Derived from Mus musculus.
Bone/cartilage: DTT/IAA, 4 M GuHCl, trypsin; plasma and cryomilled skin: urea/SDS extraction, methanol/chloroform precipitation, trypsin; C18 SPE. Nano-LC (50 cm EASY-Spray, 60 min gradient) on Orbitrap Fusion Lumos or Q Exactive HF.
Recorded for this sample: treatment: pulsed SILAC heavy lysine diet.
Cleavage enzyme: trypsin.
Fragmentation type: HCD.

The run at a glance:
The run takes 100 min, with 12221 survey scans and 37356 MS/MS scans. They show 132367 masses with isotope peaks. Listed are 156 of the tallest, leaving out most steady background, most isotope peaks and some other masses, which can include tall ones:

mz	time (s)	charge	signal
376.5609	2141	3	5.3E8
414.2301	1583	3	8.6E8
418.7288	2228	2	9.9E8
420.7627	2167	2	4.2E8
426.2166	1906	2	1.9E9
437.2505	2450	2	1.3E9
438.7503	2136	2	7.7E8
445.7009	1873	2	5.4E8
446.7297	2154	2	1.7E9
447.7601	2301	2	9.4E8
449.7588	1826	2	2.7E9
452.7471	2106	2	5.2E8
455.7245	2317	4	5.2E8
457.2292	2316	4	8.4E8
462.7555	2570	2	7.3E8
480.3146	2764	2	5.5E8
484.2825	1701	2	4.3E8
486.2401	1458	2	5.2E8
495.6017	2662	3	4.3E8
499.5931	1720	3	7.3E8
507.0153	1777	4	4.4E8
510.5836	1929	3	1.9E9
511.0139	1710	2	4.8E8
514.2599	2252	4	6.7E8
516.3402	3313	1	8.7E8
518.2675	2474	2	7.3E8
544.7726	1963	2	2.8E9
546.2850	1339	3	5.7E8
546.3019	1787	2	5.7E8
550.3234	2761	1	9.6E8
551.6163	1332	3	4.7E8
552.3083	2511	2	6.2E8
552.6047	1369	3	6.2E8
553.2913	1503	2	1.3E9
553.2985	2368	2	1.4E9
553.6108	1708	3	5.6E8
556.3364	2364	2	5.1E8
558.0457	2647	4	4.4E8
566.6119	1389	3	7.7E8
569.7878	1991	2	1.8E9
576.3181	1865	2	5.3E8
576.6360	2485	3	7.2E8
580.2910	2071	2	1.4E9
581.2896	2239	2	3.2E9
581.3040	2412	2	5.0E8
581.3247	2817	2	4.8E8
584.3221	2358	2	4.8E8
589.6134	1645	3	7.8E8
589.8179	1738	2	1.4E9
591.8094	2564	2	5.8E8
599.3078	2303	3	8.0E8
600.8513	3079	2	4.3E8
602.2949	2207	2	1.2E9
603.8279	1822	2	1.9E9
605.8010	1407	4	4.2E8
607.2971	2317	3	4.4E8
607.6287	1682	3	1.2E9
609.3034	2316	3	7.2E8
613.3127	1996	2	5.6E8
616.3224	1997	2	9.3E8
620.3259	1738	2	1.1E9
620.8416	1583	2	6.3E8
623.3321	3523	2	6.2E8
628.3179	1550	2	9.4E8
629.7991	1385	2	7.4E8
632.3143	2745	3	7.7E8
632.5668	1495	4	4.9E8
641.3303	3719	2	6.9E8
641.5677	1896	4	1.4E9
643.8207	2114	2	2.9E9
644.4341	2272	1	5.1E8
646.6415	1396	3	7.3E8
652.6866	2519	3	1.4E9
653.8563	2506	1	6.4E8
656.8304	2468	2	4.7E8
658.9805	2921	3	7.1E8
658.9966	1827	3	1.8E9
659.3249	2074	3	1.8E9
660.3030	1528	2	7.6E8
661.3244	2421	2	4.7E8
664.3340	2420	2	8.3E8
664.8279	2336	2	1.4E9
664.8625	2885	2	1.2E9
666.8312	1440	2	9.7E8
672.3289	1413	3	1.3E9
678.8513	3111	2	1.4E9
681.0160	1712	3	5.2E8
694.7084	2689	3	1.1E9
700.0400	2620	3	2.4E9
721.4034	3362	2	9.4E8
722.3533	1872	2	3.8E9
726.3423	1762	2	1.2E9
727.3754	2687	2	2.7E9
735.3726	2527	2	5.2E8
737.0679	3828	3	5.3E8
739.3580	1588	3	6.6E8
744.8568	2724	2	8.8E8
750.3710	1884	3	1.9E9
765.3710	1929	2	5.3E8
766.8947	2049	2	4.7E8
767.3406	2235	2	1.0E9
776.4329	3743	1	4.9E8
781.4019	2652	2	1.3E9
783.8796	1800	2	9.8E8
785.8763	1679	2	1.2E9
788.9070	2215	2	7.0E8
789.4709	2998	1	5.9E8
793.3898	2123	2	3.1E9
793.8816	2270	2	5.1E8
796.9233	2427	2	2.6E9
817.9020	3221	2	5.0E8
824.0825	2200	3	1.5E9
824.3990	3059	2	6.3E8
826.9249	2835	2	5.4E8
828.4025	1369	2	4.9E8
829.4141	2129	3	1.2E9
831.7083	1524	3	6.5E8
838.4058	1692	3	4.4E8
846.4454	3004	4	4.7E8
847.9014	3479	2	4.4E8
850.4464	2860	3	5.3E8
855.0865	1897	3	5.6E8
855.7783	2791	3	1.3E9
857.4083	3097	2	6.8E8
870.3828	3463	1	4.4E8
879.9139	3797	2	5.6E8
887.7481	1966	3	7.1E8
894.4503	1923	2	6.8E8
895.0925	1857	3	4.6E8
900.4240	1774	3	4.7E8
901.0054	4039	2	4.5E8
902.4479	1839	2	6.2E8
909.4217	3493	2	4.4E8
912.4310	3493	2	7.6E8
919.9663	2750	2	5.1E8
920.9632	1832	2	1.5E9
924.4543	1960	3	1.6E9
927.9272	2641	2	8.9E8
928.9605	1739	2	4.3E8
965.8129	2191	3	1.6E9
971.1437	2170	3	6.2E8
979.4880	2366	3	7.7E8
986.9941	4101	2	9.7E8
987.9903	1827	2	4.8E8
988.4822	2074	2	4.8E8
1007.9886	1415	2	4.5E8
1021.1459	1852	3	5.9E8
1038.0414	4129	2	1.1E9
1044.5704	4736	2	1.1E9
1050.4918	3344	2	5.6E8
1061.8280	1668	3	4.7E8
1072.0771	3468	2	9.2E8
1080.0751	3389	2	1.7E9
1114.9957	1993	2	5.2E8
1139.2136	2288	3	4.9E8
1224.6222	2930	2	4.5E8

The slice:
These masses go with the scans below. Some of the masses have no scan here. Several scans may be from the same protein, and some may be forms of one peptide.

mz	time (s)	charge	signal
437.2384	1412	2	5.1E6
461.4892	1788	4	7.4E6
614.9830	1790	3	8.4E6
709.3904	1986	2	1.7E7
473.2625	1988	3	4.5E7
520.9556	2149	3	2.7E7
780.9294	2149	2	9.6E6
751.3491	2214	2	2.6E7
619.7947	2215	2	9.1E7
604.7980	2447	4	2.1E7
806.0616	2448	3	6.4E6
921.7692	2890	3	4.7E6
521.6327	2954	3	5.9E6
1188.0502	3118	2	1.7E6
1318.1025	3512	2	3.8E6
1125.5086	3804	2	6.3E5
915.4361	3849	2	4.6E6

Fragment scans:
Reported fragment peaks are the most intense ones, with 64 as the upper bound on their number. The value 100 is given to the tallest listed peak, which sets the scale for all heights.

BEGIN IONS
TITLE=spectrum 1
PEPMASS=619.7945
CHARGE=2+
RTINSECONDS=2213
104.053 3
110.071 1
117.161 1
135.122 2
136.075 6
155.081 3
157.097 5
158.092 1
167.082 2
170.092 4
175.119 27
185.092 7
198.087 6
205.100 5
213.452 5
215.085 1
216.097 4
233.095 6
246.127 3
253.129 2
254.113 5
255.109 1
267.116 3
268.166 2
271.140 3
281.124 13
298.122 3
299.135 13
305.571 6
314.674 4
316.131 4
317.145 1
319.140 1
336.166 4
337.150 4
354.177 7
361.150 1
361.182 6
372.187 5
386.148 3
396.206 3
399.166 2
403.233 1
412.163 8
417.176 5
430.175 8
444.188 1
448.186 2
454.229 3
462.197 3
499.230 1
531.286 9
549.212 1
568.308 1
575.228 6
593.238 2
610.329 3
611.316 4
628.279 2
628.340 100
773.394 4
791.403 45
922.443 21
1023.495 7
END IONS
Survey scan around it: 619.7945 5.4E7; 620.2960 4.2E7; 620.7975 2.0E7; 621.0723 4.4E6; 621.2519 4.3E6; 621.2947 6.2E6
Peak annotations: y1 +R (175.119) | y3 +AD (361.182) | y5 +GI (531.286) | y6 +P (628.340) | y6^2+ (314.674) | y7 +Y (791.403) | y7^2+ (396.206) | y8 +M (922.443) | y9 +T (1023.495) | b3 +GGT (216.097) | b4 +T (317.145) | b5 +M (448.186) | y1-17 (158.092) | y6-18 (610.329) | y6-17 (611.316) | y7-18 (773.394) | b3-18 (198.087) | b4-18 (299.135) | b5-18 (430.175) | b6-18 (593.238) | PG internal (155.081) | TM-28 internal (205.100) | TM-18 internal (215.085) | TM internal (233.095) | PGI internal (268.166) | PGIAD internal (454.229) | immonium M (104.053) | immonium Y (136.075)
Ranked matches:
#1 GGTTMYPGIADR [0.50]
#2 GGTTMYPGLADR [0.50]
From: Actin, alpha skeletal muscle (Acta1, P68134) (or a close relative)

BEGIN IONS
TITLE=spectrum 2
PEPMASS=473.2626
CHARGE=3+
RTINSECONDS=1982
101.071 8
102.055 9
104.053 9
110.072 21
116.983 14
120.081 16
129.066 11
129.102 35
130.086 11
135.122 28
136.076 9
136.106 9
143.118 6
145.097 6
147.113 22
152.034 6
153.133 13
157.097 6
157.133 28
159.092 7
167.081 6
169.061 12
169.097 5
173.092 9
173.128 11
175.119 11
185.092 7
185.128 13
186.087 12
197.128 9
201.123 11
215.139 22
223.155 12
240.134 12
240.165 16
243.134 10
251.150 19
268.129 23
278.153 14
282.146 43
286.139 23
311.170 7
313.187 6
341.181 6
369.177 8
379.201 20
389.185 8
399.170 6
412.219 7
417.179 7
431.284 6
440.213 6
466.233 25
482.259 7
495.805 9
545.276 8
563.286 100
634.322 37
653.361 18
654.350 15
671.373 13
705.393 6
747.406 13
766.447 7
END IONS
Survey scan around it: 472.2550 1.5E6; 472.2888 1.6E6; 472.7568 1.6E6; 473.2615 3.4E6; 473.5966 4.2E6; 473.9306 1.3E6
Peak annotations: y1 +K (147.113) | y2 +M (278.153) | y3 +T (379.201) | y4 +S (466.233) | y5 +P (563.286) | y5^2+ (282.146) | y6 +A (634.322) | y7 +L (747.406) | b6 (671.373) | y1-18 (129.102) | y1-17 (130.086) | y5-18 (545.276) | b2-17 (240.134) | b2-18^2+ (120.081) | b3-17 (369.177) | b3-17^2+ (185.092) | b4-17 (482.259) | b6-18 (653.361) | b6-17 (654.350) | b7-18 (766.447) | a1 (101.071) | TA-28 internal (145.097) | AL-28 internal (157.133) | AP internal (169.097) | TA internal (173.092) | AL internal (185.128) | IT-18 internal (197.128) | IT internal (215.139) | EI internal (243.134) | PST-18 internal (268.129) | PST internal (286.139) | PSTM internal (417.179) | immonium E (102.055) | immonium M (104.053)
Ranked matches:
#1 QKEITALAPSTMK [0.99]
From: Actin, alpha skeletal muscle (Acta1, P68134) (or a close relative)

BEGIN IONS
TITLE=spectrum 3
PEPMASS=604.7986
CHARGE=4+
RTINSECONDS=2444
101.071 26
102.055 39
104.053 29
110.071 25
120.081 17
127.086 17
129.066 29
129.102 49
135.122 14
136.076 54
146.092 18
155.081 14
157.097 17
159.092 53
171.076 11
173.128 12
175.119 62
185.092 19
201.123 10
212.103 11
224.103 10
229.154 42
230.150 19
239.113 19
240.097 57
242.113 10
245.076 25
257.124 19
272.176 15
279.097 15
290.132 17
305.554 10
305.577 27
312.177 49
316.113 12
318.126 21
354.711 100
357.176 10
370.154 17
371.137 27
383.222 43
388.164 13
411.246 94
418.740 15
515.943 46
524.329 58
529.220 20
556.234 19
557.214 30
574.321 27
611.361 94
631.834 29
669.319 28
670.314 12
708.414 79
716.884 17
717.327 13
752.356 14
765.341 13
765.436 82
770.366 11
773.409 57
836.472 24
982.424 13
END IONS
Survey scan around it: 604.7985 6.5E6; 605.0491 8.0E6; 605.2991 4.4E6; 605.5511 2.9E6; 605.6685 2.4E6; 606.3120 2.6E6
Peak annotations: y1 +R (175.119) | y2 +H (312.177) | y3 +V (411.246) | y4 +I (524.329) | y5 +S (611.361) | y6 +P (708.414) | y6^2+ (354.711) | y7 +G (765.436) | y7^2+ (383.222) | y8 +A (836.472) | y8^2+ (418.740) | b2 +QQ (257.124) | b3 +M (388.164) | b2-18 (239.113) | b2-17 (240.097) | b3-18 (370.154) | b3-17 (371.137) | b4-18 (556.234) | b4-17 (557.214) | b5-18 (669.319) | b6-18 (770.366) | b11-18^2+ (717.327) | a1 (101.071) | GP-28 internal (127.086) | AG internal (129.066) | GP internal (155.081) | PS-28 internal (157.097) | SI-28 internal (173.128) | PS internal (185.092) | SI internal (201.123) | GPS-18 internal (224.103) | TK internal (230.150) | GPS internal (242.113) | DE internal (245.076) | YD internal (279.097) | MW-28 internal (290.132) | DEA internal (316.113) | MW internal (318.126) | immonium E (102.055) | immonium M (104.053) | immonium H (110.071) | immonium Y (136.076) | immonium W (159.092)
Ranked matches:
#1 QQMWITKQEYDEAGPSIVHR [0.99]
From: Actin, alpha skeletal muscle (Acta1, P68134)

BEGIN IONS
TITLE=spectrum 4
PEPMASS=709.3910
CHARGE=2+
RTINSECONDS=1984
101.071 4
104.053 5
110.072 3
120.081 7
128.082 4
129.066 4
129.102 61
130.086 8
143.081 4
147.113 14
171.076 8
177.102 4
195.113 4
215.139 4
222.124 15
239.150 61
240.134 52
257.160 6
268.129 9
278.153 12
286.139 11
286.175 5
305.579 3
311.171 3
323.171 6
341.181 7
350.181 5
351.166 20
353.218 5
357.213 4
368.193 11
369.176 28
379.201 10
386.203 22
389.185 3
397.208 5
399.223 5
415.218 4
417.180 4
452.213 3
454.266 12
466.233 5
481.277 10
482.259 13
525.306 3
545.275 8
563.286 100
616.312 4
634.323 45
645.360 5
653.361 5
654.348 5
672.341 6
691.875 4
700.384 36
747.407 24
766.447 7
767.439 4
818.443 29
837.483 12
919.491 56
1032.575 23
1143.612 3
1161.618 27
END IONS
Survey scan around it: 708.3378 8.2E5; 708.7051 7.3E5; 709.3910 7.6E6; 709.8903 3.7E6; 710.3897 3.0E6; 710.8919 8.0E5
The same neutral mass as scan 2, at another charge and at about the same time. Shared peaks include scan 2's y1, y2, y3, y4, y5, y6 and y7.
Peak annotations: y1 +K (147.113) | y2 +M (278.153) | y3 +T (379.201) | y4 +S (466.233) | y5 +P (563.286) | y6 +A (634.323) | y7 +L (747.407) | y8 +A (818.443) | y9 +T (919.491) | y10 +I (1032.575) | y11 +E (1161.618) | y12^2+ +K (645.360) | b2 +QK (257.160) | b3 +E (386.203) | y1-18 (129.102) | y1-17 (130.086) | y5-18 (545.275) | y6-18 (616.312) | y11-18 (1143.612) | b2-18 (239.150) | b2-17 (240.134) | b3-18 (368.193) | b3-17 (369.176) | b4-18 (481.277) | b4-17 (482.259) | b6-18 (653.361) | b6-17 (654.348) | b7-18 (766.447) | b8-18 (837.483) | a1 (101.071) | parent-18^2+ (700.384) | IT internal (215.139) | PST-18 internal (268.129) | PST internal (286.139) | ITA internal (286.175) | ALAP internal (353.218) | TALA internal (357.213) | EITA internal (415.218) | PSTM internal (417.180) | immonium M (104.053)
Ranked matches:
#1 QKEITALAPSTMK [0.99]
From: Actin, alpha skeletal muscle (Acta1, P68134) (or a close relative)

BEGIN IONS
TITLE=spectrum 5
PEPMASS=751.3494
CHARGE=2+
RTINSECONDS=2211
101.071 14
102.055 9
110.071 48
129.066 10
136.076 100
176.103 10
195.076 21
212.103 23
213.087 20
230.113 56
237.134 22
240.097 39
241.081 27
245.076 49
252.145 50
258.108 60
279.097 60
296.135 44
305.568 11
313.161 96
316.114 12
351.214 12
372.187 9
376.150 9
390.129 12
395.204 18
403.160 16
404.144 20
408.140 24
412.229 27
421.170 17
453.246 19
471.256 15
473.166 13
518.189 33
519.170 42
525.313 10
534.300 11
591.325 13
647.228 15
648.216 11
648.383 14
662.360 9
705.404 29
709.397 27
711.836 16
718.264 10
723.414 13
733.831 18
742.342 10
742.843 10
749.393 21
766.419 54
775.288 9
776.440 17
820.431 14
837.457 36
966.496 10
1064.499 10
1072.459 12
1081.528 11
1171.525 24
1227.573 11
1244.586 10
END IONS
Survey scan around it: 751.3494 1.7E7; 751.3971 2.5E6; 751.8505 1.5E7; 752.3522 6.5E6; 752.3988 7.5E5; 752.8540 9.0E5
Peak annotations: y1 +R(cit) (176.103) | y2 +H (313.161) | y3 +V (412.229) | y4 +I (525.313) | y6 +PS (709.397) | y7 +G (766.419) | y8 +A (837.457) | y9 +E (966.496) | y10 +D (1081.528) | y11 +Y (1244.586) | b2 +QE (258.108) | b3 +Y (421.170) | y2-17 (296.135) | y3-17 (395.204) | y7-17 (749.393) | y8-17 (820.431) | y10-17 (1064.499) | b2-18 (240.097) | b2-17 (241.081) | b3-18 (403.160) | b3-17 (404.144) | b4-18 (518.189) | b4-17 (519.170) | b5-18 (647.228) | b5-17 (648.216) | b6-18 (718.264) | b7-18 (775.288) | b10-18 (1072.459) | b11-18 (1171.525) | a1 (101.071) | a2 (230.113) | parent-18^2+ (742.342) | AG internal (129.066) | VH internal (237.134) | DE internal (245.076) | YD internal (279.097) | DEA internal (316.114) | EYD-18 internal (390.129) | EYD internal (408.140) | PSIVH internal (534.300) | immonium E (102.055) | immonium H (110.071) | immonium Y (136.076) | parent-18^2+ isotope (742.843)
Ranked matches:
#1 QEYDEAGPSIVHR(cit) [0.90]
From: Actin, alpha skeletal muscle (Acta1, P68134) (or a close relative)

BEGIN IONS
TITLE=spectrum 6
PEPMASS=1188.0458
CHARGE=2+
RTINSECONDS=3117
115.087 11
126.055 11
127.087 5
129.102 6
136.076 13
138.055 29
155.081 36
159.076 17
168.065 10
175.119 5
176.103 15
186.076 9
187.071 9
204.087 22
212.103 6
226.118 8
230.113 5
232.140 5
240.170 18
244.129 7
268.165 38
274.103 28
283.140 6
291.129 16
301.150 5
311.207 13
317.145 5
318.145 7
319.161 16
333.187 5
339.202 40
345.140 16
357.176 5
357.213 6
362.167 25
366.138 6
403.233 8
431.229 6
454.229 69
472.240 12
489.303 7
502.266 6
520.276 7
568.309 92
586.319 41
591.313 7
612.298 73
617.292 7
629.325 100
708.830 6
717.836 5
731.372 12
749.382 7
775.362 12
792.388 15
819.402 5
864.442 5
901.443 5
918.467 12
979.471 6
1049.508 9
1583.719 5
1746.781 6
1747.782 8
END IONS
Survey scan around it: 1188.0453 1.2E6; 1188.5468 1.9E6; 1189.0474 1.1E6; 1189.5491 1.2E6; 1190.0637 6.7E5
Peak annotations: y1 +R(cit) (176.103) | y2 +D (291.129) | y3 +A (362.167) | y6 +PGI (629.325) | y7 +Y (792.388) | b2 +KD (244.129) | b3 +L (357.213) | b4 +Y (520.276) | b5 +A (591.313) | b7 +NN (819.402) | b8 +V (918.467) | b9 +M (1049.508) | b15 (1583.719) | b16 +Y (1746.781) | y1-17 (159.076) | y2-17 (274.103) | y3-17 (345.140) | y6-17 (612.298) | y7-17 (775.362) | b2-18 (226.118) | b3-18 (339.202) | b4-18 (502.266) | b8-17 (901.443) | b14-18^2+ (717.836) | PG-28 internal (127.087) | PG internal (155.081) | AD internal (187.071) | PGI internal (268.165) | GGTT internal (317.145) | YPG internal (318.145) | GIAD internal (357.176) | YPGI internal (431.229) | PGIAD internal (454.229) | immonium Y (136.076) | b16 isotope (1747.782)
Ranked matches:
#1 KDLYANNVMSGGTTMYPGIADR(cit) [0.90]
From: Actin, alpha skeletal muscle (Acta1, P68134)

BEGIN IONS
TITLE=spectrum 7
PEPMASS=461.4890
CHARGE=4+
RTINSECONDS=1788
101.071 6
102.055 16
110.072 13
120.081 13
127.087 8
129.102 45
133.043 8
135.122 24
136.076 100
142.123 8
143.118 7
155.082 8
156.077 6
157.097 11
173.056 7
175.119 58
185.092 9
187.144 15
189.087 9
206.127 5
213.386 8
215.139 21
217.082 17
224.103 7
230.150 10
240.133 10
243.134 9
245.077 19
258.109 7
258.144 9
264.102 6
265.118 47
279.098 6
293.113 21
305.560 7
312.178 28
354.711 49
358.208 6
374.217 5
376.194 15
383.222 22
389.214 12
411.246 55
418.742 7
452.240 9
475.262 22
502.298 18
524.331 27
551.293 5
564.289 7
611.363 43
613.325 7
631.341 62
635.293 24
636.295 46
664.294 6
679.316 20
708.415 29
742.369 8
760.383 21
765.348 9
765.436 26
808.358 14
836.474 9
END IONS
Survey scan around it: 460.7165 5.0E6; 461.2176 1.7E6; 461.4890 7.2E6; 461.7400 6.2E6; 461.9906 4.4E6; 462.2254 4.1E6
Relative to scan 3, this peptide measures about 573.24 Da lighter. Recurring here: that scan's y4, y5, y6, y6^2+, y7, y7^2+, y8 and y8^2+.
Peak annotations: y1 +R (175.119) | y2 +H (312.178) | y3 +V (411.246) | y3^2+ (206.127) | y4 +I (524.331) | y5 +S (611.363) | y6 +P (708.415) | y6^2+ (354.711) | y7 +G (765.436) | y7^2+ (383.222) | y8 +A (836.474) | y8^2+ (418.742) | b2 +IT (215.139) | y7-18^2+ (374.217) | a2 (187.144) | GP-28 internal (127.087) | GP internal (155.082) | PS-28 internal (157.097) | PS internal (185.092) | DE-28 internal (217.082) | TK internal (230.150) | DE internal (245.077) | QE internal (258.109) | EY-28 internal (265.118) | YD internal (279.098) | EY internal (293.113) | TKQ internal (358.208) | immonium Q (101.071) | immonium E (102.055) | immonium H (110.072) | immonium Y (136.076)
Ranked matches:
#1 ITKQEYDEAGPSIVHR [0.99]
From: Actin, alpha skeletal muscle (Acta1, P68134)

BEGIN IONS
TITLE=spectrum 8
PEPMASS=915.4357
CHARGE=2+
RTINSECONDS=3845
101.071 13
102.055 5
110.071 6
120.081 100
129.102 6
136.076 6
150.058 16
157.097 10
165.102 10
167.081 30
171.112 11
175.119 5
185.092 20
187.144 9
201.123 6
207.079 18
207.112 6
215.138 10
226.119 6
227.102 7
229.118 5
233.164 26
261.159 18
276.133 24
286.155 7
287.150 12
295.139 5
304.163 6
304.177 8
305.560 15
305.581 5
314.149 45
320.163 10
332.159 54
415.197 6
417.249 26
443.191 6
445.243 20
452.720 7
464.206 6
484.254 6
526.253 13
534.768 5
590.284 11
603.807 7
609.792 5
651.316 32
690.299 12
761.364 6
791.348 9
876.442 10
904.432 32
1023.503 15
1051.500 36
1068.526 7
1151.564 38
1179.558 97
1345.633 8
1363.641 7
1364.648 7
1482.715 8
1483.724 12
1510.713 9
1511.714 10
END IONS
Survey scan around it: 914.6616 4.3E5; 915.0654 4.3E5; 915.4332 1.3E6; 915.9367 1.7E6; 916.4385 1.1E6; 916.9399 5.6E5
Peak annotations: y1 +M (150.058) | y2 +G (207.079) | y3 +I (320.163) | y6 +PSF (651.316) | b2 +FR (304.177) | b3 +C(cam) (464.206) | b5 +PE (690.299) | b6 +T (791.348) | b7 +L (904.432) | b7^2+ (452.720) | b8 +F (1051.500) | b8^2+ (526.253) | b9 +Q (1179.558) | b9^2+ (590.284) | b11 +PS (1363.641) | b12 +F (1510.713) | y7-18 (761.364) | b2-17 (287.150) | b11-18 (1345.633) | a7 (876.442) | a8 (1023.503) | a9 (1151.564) | a12 (1482.715) | PS-28 internal (157.097) | PS-18 internal (167.081) | IG internal (171.112) | PS internal (185.092) | TL-28 internal (187.144) | TL internal (215.138) | QP internal (226.119) | PE internal (227.102) | LF-28 internal (233.164) | LF internal (261.159) | FQ internal (276.133) | PSF-18 internal (314.149) | PSF internal (332.159) | PSFI internal (445.243) | immonium Q (101.071) | immonium E (102.055) | immonium F (120.081) | b11 isotope (1364.648) | a12 isotope (1483.724) | b12 isotope (1511.714)
Ranked matches:
#1 FRC(cam)PETLFQPSFIGM [0.99]
From: Actin, alpha skeletal muscle (Acta1, P68134) (or a close relative)

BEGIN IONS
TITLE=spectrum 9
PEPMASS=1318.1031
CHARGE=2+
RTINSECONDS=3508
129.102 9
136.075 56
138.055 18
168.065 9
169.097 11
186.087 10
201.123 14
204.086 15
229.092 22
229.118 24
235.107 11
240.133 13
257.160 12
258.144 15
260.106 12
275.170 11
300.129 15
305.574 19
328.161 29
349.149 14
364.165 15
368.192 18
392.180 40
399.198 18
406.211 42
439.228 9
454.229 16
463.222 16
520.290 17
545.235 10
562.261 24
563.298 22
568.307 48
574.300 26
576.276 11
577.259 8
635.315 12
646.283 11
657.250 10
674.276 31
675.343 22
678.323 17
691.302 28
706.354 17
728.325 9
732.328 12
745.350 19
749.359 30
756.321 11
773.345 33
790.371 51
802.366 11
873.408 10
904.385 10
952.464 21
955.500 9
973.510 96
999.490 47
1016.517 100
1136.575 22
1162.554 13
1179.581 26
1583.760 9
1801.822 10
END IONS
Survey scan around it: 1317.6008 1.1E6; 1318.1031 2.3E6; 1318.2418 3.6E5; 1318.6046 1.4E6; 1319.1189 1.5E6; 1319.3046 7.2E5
Peak annotations: y4 (563.298) | y5 +D (678.323) | y6 +A (749.359) | y9 +PGI (1016.517) | y10 +Y (1179.581) | b2 +DL (229.118) | b3 +Y (392.180) | b4 +A (463.222) | b5 +N (577.259) | b6 +N (691.302) | b7 +V (790.371) | y1-18 (129.102) | y2-18 (258.144) | y6-17 (732.328) | y9-17 (999.490) | y10-17 (1162.554) | b6-17 (674.276) | b7-17 (773.345) | b8-17 (904.385) | a2 (201.123) | AN internal (186.087) | NN internal (229.092) | YA internal (235.107) | ANN internal (300.129) | NNV internal (328.161) | YAN internal (349.149) | ANNV internal (399.198) | PGIAD internal (454.229) | immonium Y (136.075)
Ranked matches:
#1 DLYANNVMSGGTTMYPGIADRMQ(deam)K picked at isotope +1 [0.90]
From: Actin, alpha skeletal muscle (Acta1, P68134)

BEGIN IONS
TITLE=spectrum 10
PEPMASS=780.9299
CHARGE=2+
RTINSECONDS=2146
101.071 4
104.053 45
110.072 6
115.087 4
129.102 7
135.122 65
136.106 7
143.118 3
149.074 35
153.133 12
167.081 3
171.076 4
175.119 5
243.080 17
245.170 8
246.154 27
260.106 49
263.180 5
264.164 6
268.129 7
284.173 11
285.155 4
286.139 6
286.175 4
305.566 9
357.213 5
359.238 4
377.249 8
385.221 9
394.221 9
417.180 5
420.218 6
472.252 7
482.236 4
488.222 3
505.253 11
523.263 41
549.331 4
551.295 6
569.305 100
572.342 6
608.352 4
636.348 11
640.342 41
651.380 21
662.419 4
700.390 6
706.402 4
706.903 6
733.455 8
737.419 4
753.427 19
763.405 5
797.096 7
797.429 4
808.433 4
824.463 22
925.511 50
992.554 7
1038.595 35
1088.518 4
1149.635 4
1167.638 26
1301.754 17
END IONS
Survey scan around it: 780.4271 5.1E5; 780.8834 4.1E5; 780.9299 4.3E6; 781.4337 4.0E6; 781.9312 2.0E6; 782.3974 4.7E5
Peak annotations: y1 +K(+6) (153.133) | y2 +M (284.173) | y3 +T (385.221) | y4 +S (472.252) | y5 +P (569.305) | y6 +A (640.342) | y7 +L (753.427) | y8 +A (824.463) | y9 +T (925.511) | y10 +I (1038.595) | y11 +E (1167.638) | y12 +K(+6) (1301.754) | y12^2+ (651.380) | b2 +MQ (260.106) | b3 +K(+6) (394.221) | b4 +E (523.263) | b5 +I (636.348) | b7 +TA (808.433) | b9 +LA (992.554) | y1-18 (135.122) | y1-17 (136.106) | y5-18 (551.295) | y11-18 (1149.635) | y13-18^2+ (706.402) | y13-17^2+ (706.903) | b2-17 (243.080) | b4-18 (505.253) | a5 (608.352) | K(+6)E-18 internal (246.154) | QK(+6) internal (263.180) | K(+6)E internal (264.164) | PST-18 internal (268.129) | PST internal (286.139) | ITA internal (286.175) | TALA internal (357.213) | K(+6)EI-18 internal (359.238) | K(+6)EI internal (377.249) | PSTM internal (417.180) | immonium Q (101.071) | immonium M (104.053)
Ranked matches:
#1 MQK(+6)EITALAPSTMK(+6) [0.99]
From: Actin, alpha skeletal muscle (Acta1, P68134) (or a close relative)

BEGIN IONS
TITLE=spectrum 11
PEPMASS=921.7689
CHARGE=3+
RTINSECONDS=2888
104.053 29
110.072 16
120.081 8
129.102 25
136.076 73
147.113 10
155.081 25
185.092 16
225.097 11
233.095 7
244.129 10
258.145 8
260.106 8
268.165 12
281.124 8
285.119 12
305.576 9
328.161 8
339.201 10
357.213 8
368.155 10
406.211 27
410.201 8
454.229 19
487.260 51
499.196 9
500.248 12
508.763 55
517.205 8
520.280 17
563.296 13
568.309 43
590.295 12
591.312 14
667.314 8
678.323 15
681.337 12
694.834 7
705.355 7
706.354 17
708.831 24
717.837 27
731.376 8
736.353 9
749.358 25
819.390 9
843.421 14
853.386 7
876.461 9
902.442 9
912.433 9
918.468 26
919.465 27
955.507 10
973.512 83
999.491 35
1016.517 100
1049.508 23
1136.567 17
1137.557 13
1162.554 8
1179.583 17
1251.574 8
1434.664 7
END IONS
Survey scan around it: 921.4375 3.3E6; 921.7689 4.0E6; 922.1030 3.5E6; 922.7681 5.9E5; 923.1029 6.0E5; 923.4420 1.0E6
Peak annotations: y1 +K (147.113) | y4 +RMQ(deam) (563.296) | y5 +D (678.323) | y6 +A (749.358) | y8 +GI (919.465) | y9 +P (1016.517) | y9^2+ (508.763) | y10 +Y (1179.583) | y10^2+ (590.295) | b2 +KD (244.129) | b3 +L (357.213) | b4 +Y (520.280) | b5 +A (591.312) | b6 +N (705.355) | b7 +N (819.390) | b7^2+ (410.201) | b8 +V (918.468) | b9 +M (1049.508) | y1-18 (129.102) | y2-18 (258.145) | y8-17 (902.442) | y9-17 (999.491) | y9-17^2+ (500.248) | y10-17 (1162.554) | y23-17^2+ (1251.574) | b3-18 (339.201) | b13-18^2+ (667.314) | b14-18 (1434.664) | b14-18^2+ (717.837) | PG internal (155.081) | TM internal (233.095) | PGI internal (268.165) | NNV internal (328.161) | PGIAD internal (454.229) | immonium M (104.053) | immonium Y (136.076) | b6 isotope (706.354)
Ranked matches:
#1 KDLYANNVMSGGTTMYPGIADRMQ(deam)K picked at isotope +1 [0.85]
From: Actin, alpha skeletal muscle (Acta1, P68134)

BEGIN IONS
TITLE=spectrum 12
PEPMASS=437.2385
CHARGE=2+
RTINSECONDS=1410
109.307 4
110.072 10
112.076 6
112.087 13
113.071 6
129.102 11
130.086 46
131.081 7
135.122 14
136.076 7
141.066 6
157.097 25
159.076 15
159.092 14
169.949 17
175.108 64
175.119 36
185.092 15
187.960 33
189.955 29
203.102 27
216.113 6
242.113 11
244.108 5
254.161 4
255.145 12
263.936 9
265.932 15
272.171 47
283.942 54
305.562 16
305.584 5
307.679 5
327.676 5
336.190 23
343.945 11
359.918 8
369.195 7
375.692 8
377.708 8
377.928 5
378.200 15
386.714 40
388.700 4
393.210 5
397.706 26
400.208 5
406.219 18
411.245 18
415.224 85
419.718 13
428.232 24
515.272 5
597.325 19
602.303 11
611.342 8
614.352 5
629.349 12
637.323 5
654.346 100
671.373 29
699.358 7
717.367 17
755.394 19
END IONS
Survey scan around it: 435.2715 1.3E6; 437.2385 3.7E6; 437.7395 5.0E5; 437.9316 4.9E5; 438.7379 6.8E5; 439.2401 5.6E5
Peak annotations: y1 +R (175.119) | y2 +P (272.171) | y4 +WR (614.352) | y4^2+ (307.679) | y5 +G (671.373) | y5^2+ (336.190) | y6^2+ +T (386.714) | b2 +TT (203.102) | b5 +GWR (602.303) | b6 +P (699.358) | y2-18 (254.161) | y2-17 (255.145) | y3-17 (411.245) | y4-17 (597.325) | y5-17 (654.346) | y5-17^2+ (327.676) | y6-17 (755.394) | y6-18^2+ (377.708) | y6-17^2+ (378.200) | b2-18 (185.092) | b3-18 (242.113) | a2 (175.108) | parent-18^2+ (428.232) | TG-28 internal (131.081) | TG-18 internal (141.066) | TG internal (159.076) | GW-28 internal (216.113) | GW internal (244.108) | GWR internal (400.208) | immonium R-17 (112.087) | immonium W (159.092)
Ranked matches:
#1 TTGWRPR [0.98]
From: EMILIN-3 (Emilin3, P59900)

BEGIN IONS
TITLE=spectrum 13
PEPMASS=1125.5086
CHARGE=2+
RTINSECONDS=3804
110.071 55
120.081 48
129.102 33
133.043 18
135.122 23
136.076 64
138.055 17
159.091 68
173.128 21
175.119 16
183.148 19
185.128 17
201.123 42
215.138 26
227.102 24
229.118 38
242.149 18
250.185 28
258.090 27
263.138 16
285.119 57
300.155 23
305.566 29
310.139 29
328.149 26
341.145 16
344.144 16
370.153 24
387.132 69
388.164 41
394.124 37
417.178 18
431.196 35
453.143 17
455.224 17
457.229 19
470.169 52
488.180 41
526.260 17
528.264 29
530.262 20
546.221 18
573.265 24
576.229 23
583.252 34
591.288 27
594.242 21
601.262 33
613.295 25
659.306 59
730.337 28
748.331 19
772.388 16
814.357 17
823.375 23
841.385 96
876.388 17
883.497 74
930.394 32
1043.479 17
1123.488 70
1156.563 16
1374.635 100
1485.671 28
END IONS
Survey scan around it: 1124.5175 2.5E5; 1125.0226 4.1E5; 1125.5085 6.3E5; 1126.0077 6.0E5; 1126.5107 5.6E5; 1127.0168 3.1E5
Peak annotations: y2 +HE (285.119) | y4 +GI (455.224) | y5 +A (526.260) | y6 +S (613.295) | y9 +GME (930.394) | y10 +I (1043.479) | y13 +PSF (1374.635) | b2 +C(cam)P (258.090) | b3 +E (387.132) | b4 +T (488.180) | b5 +L (601.262) | b6 +F (748.331) | b7 +Q (876.388) | y14-17 (1485.671) | b4-18 (470.169) | b5-18 (583.252) | a1 (133.043) | a5 (573.265) | AGI internal (242.149) | PET-18 internal (310.139) | PET internal (328.149) | IGME internal (431.196) | immonium H (110.071) | immonium F (120.081)
Ranked matches:
#1 C(cam)PETLFQPSFIGMESAGIHE [0.99]
From: Actin, alpha skeletal muscle (Acta1, P68134) (or a close relative)

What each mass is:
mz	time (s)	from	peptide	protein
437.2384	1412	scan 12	TTGWRPR	Emilin3
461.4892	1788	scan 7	ITKQEYDEAGPSIVHR	Acta1
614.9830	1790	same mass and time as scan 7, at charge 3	ITKQEYDEAGPSIVHR	Acta1
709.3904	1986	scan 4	QKEITALAPSTMK	Acta1 (or a close relative)
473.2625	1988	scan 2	QKEITALAPSTMK	Acta1 (or a close relative)
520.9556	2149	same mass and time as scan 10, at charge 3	MQK(+6)EITALAPSTMK(+6)	Acta1 (or a close relative)
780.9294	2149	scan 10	MQK(+6)EITALAPSTMK(+6)	Acta1 (or a close relative)
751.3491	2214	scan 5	QEYDEAGPSIVHR(cit)	Acta1 (or a close relative)
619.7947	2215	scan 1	GGTTMYPGIADR (I or L uncertain)	Acta1 (or a close relative)
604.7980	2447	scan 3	QQMWITKQEYDEAGPSIVHR	Acta1
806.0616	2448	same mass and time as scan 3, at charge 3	QQMWITKQEYDEAGPSIVHR	Acta1
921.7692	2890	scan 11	KDLYANNVMSGGTTMYPGIADRMQ(deam)K picked at isotope +1	Acta1
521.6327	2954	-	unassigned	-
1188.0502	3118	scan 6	KDLYANNVMSGGTTMYPGIADR(cit)	Acta1
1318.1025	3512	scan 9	DLYANNVMSGGTTMYPGIADRMQ(deam)K picked at isotope +1	Acta1
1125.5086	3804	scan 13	C(cam)PETLFQPSFIGMESAGIHE	Acta1 (or a close relative)
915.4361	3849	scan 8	FRC(cam)PETLFQPSFIGM	Acta1 (or a close relative)

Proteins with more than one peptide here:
- Scans 1, 2, 3, 4, 5, 6, 7, 8, 9, 10, 11 and 13: 11 peptides of Actin, alpha skeletal muscle (Acta1, P68134). These scans cover residues 257-278, 293-328 and 355-374 of its 377 residues. 6 of the peptides could also come from a close relative.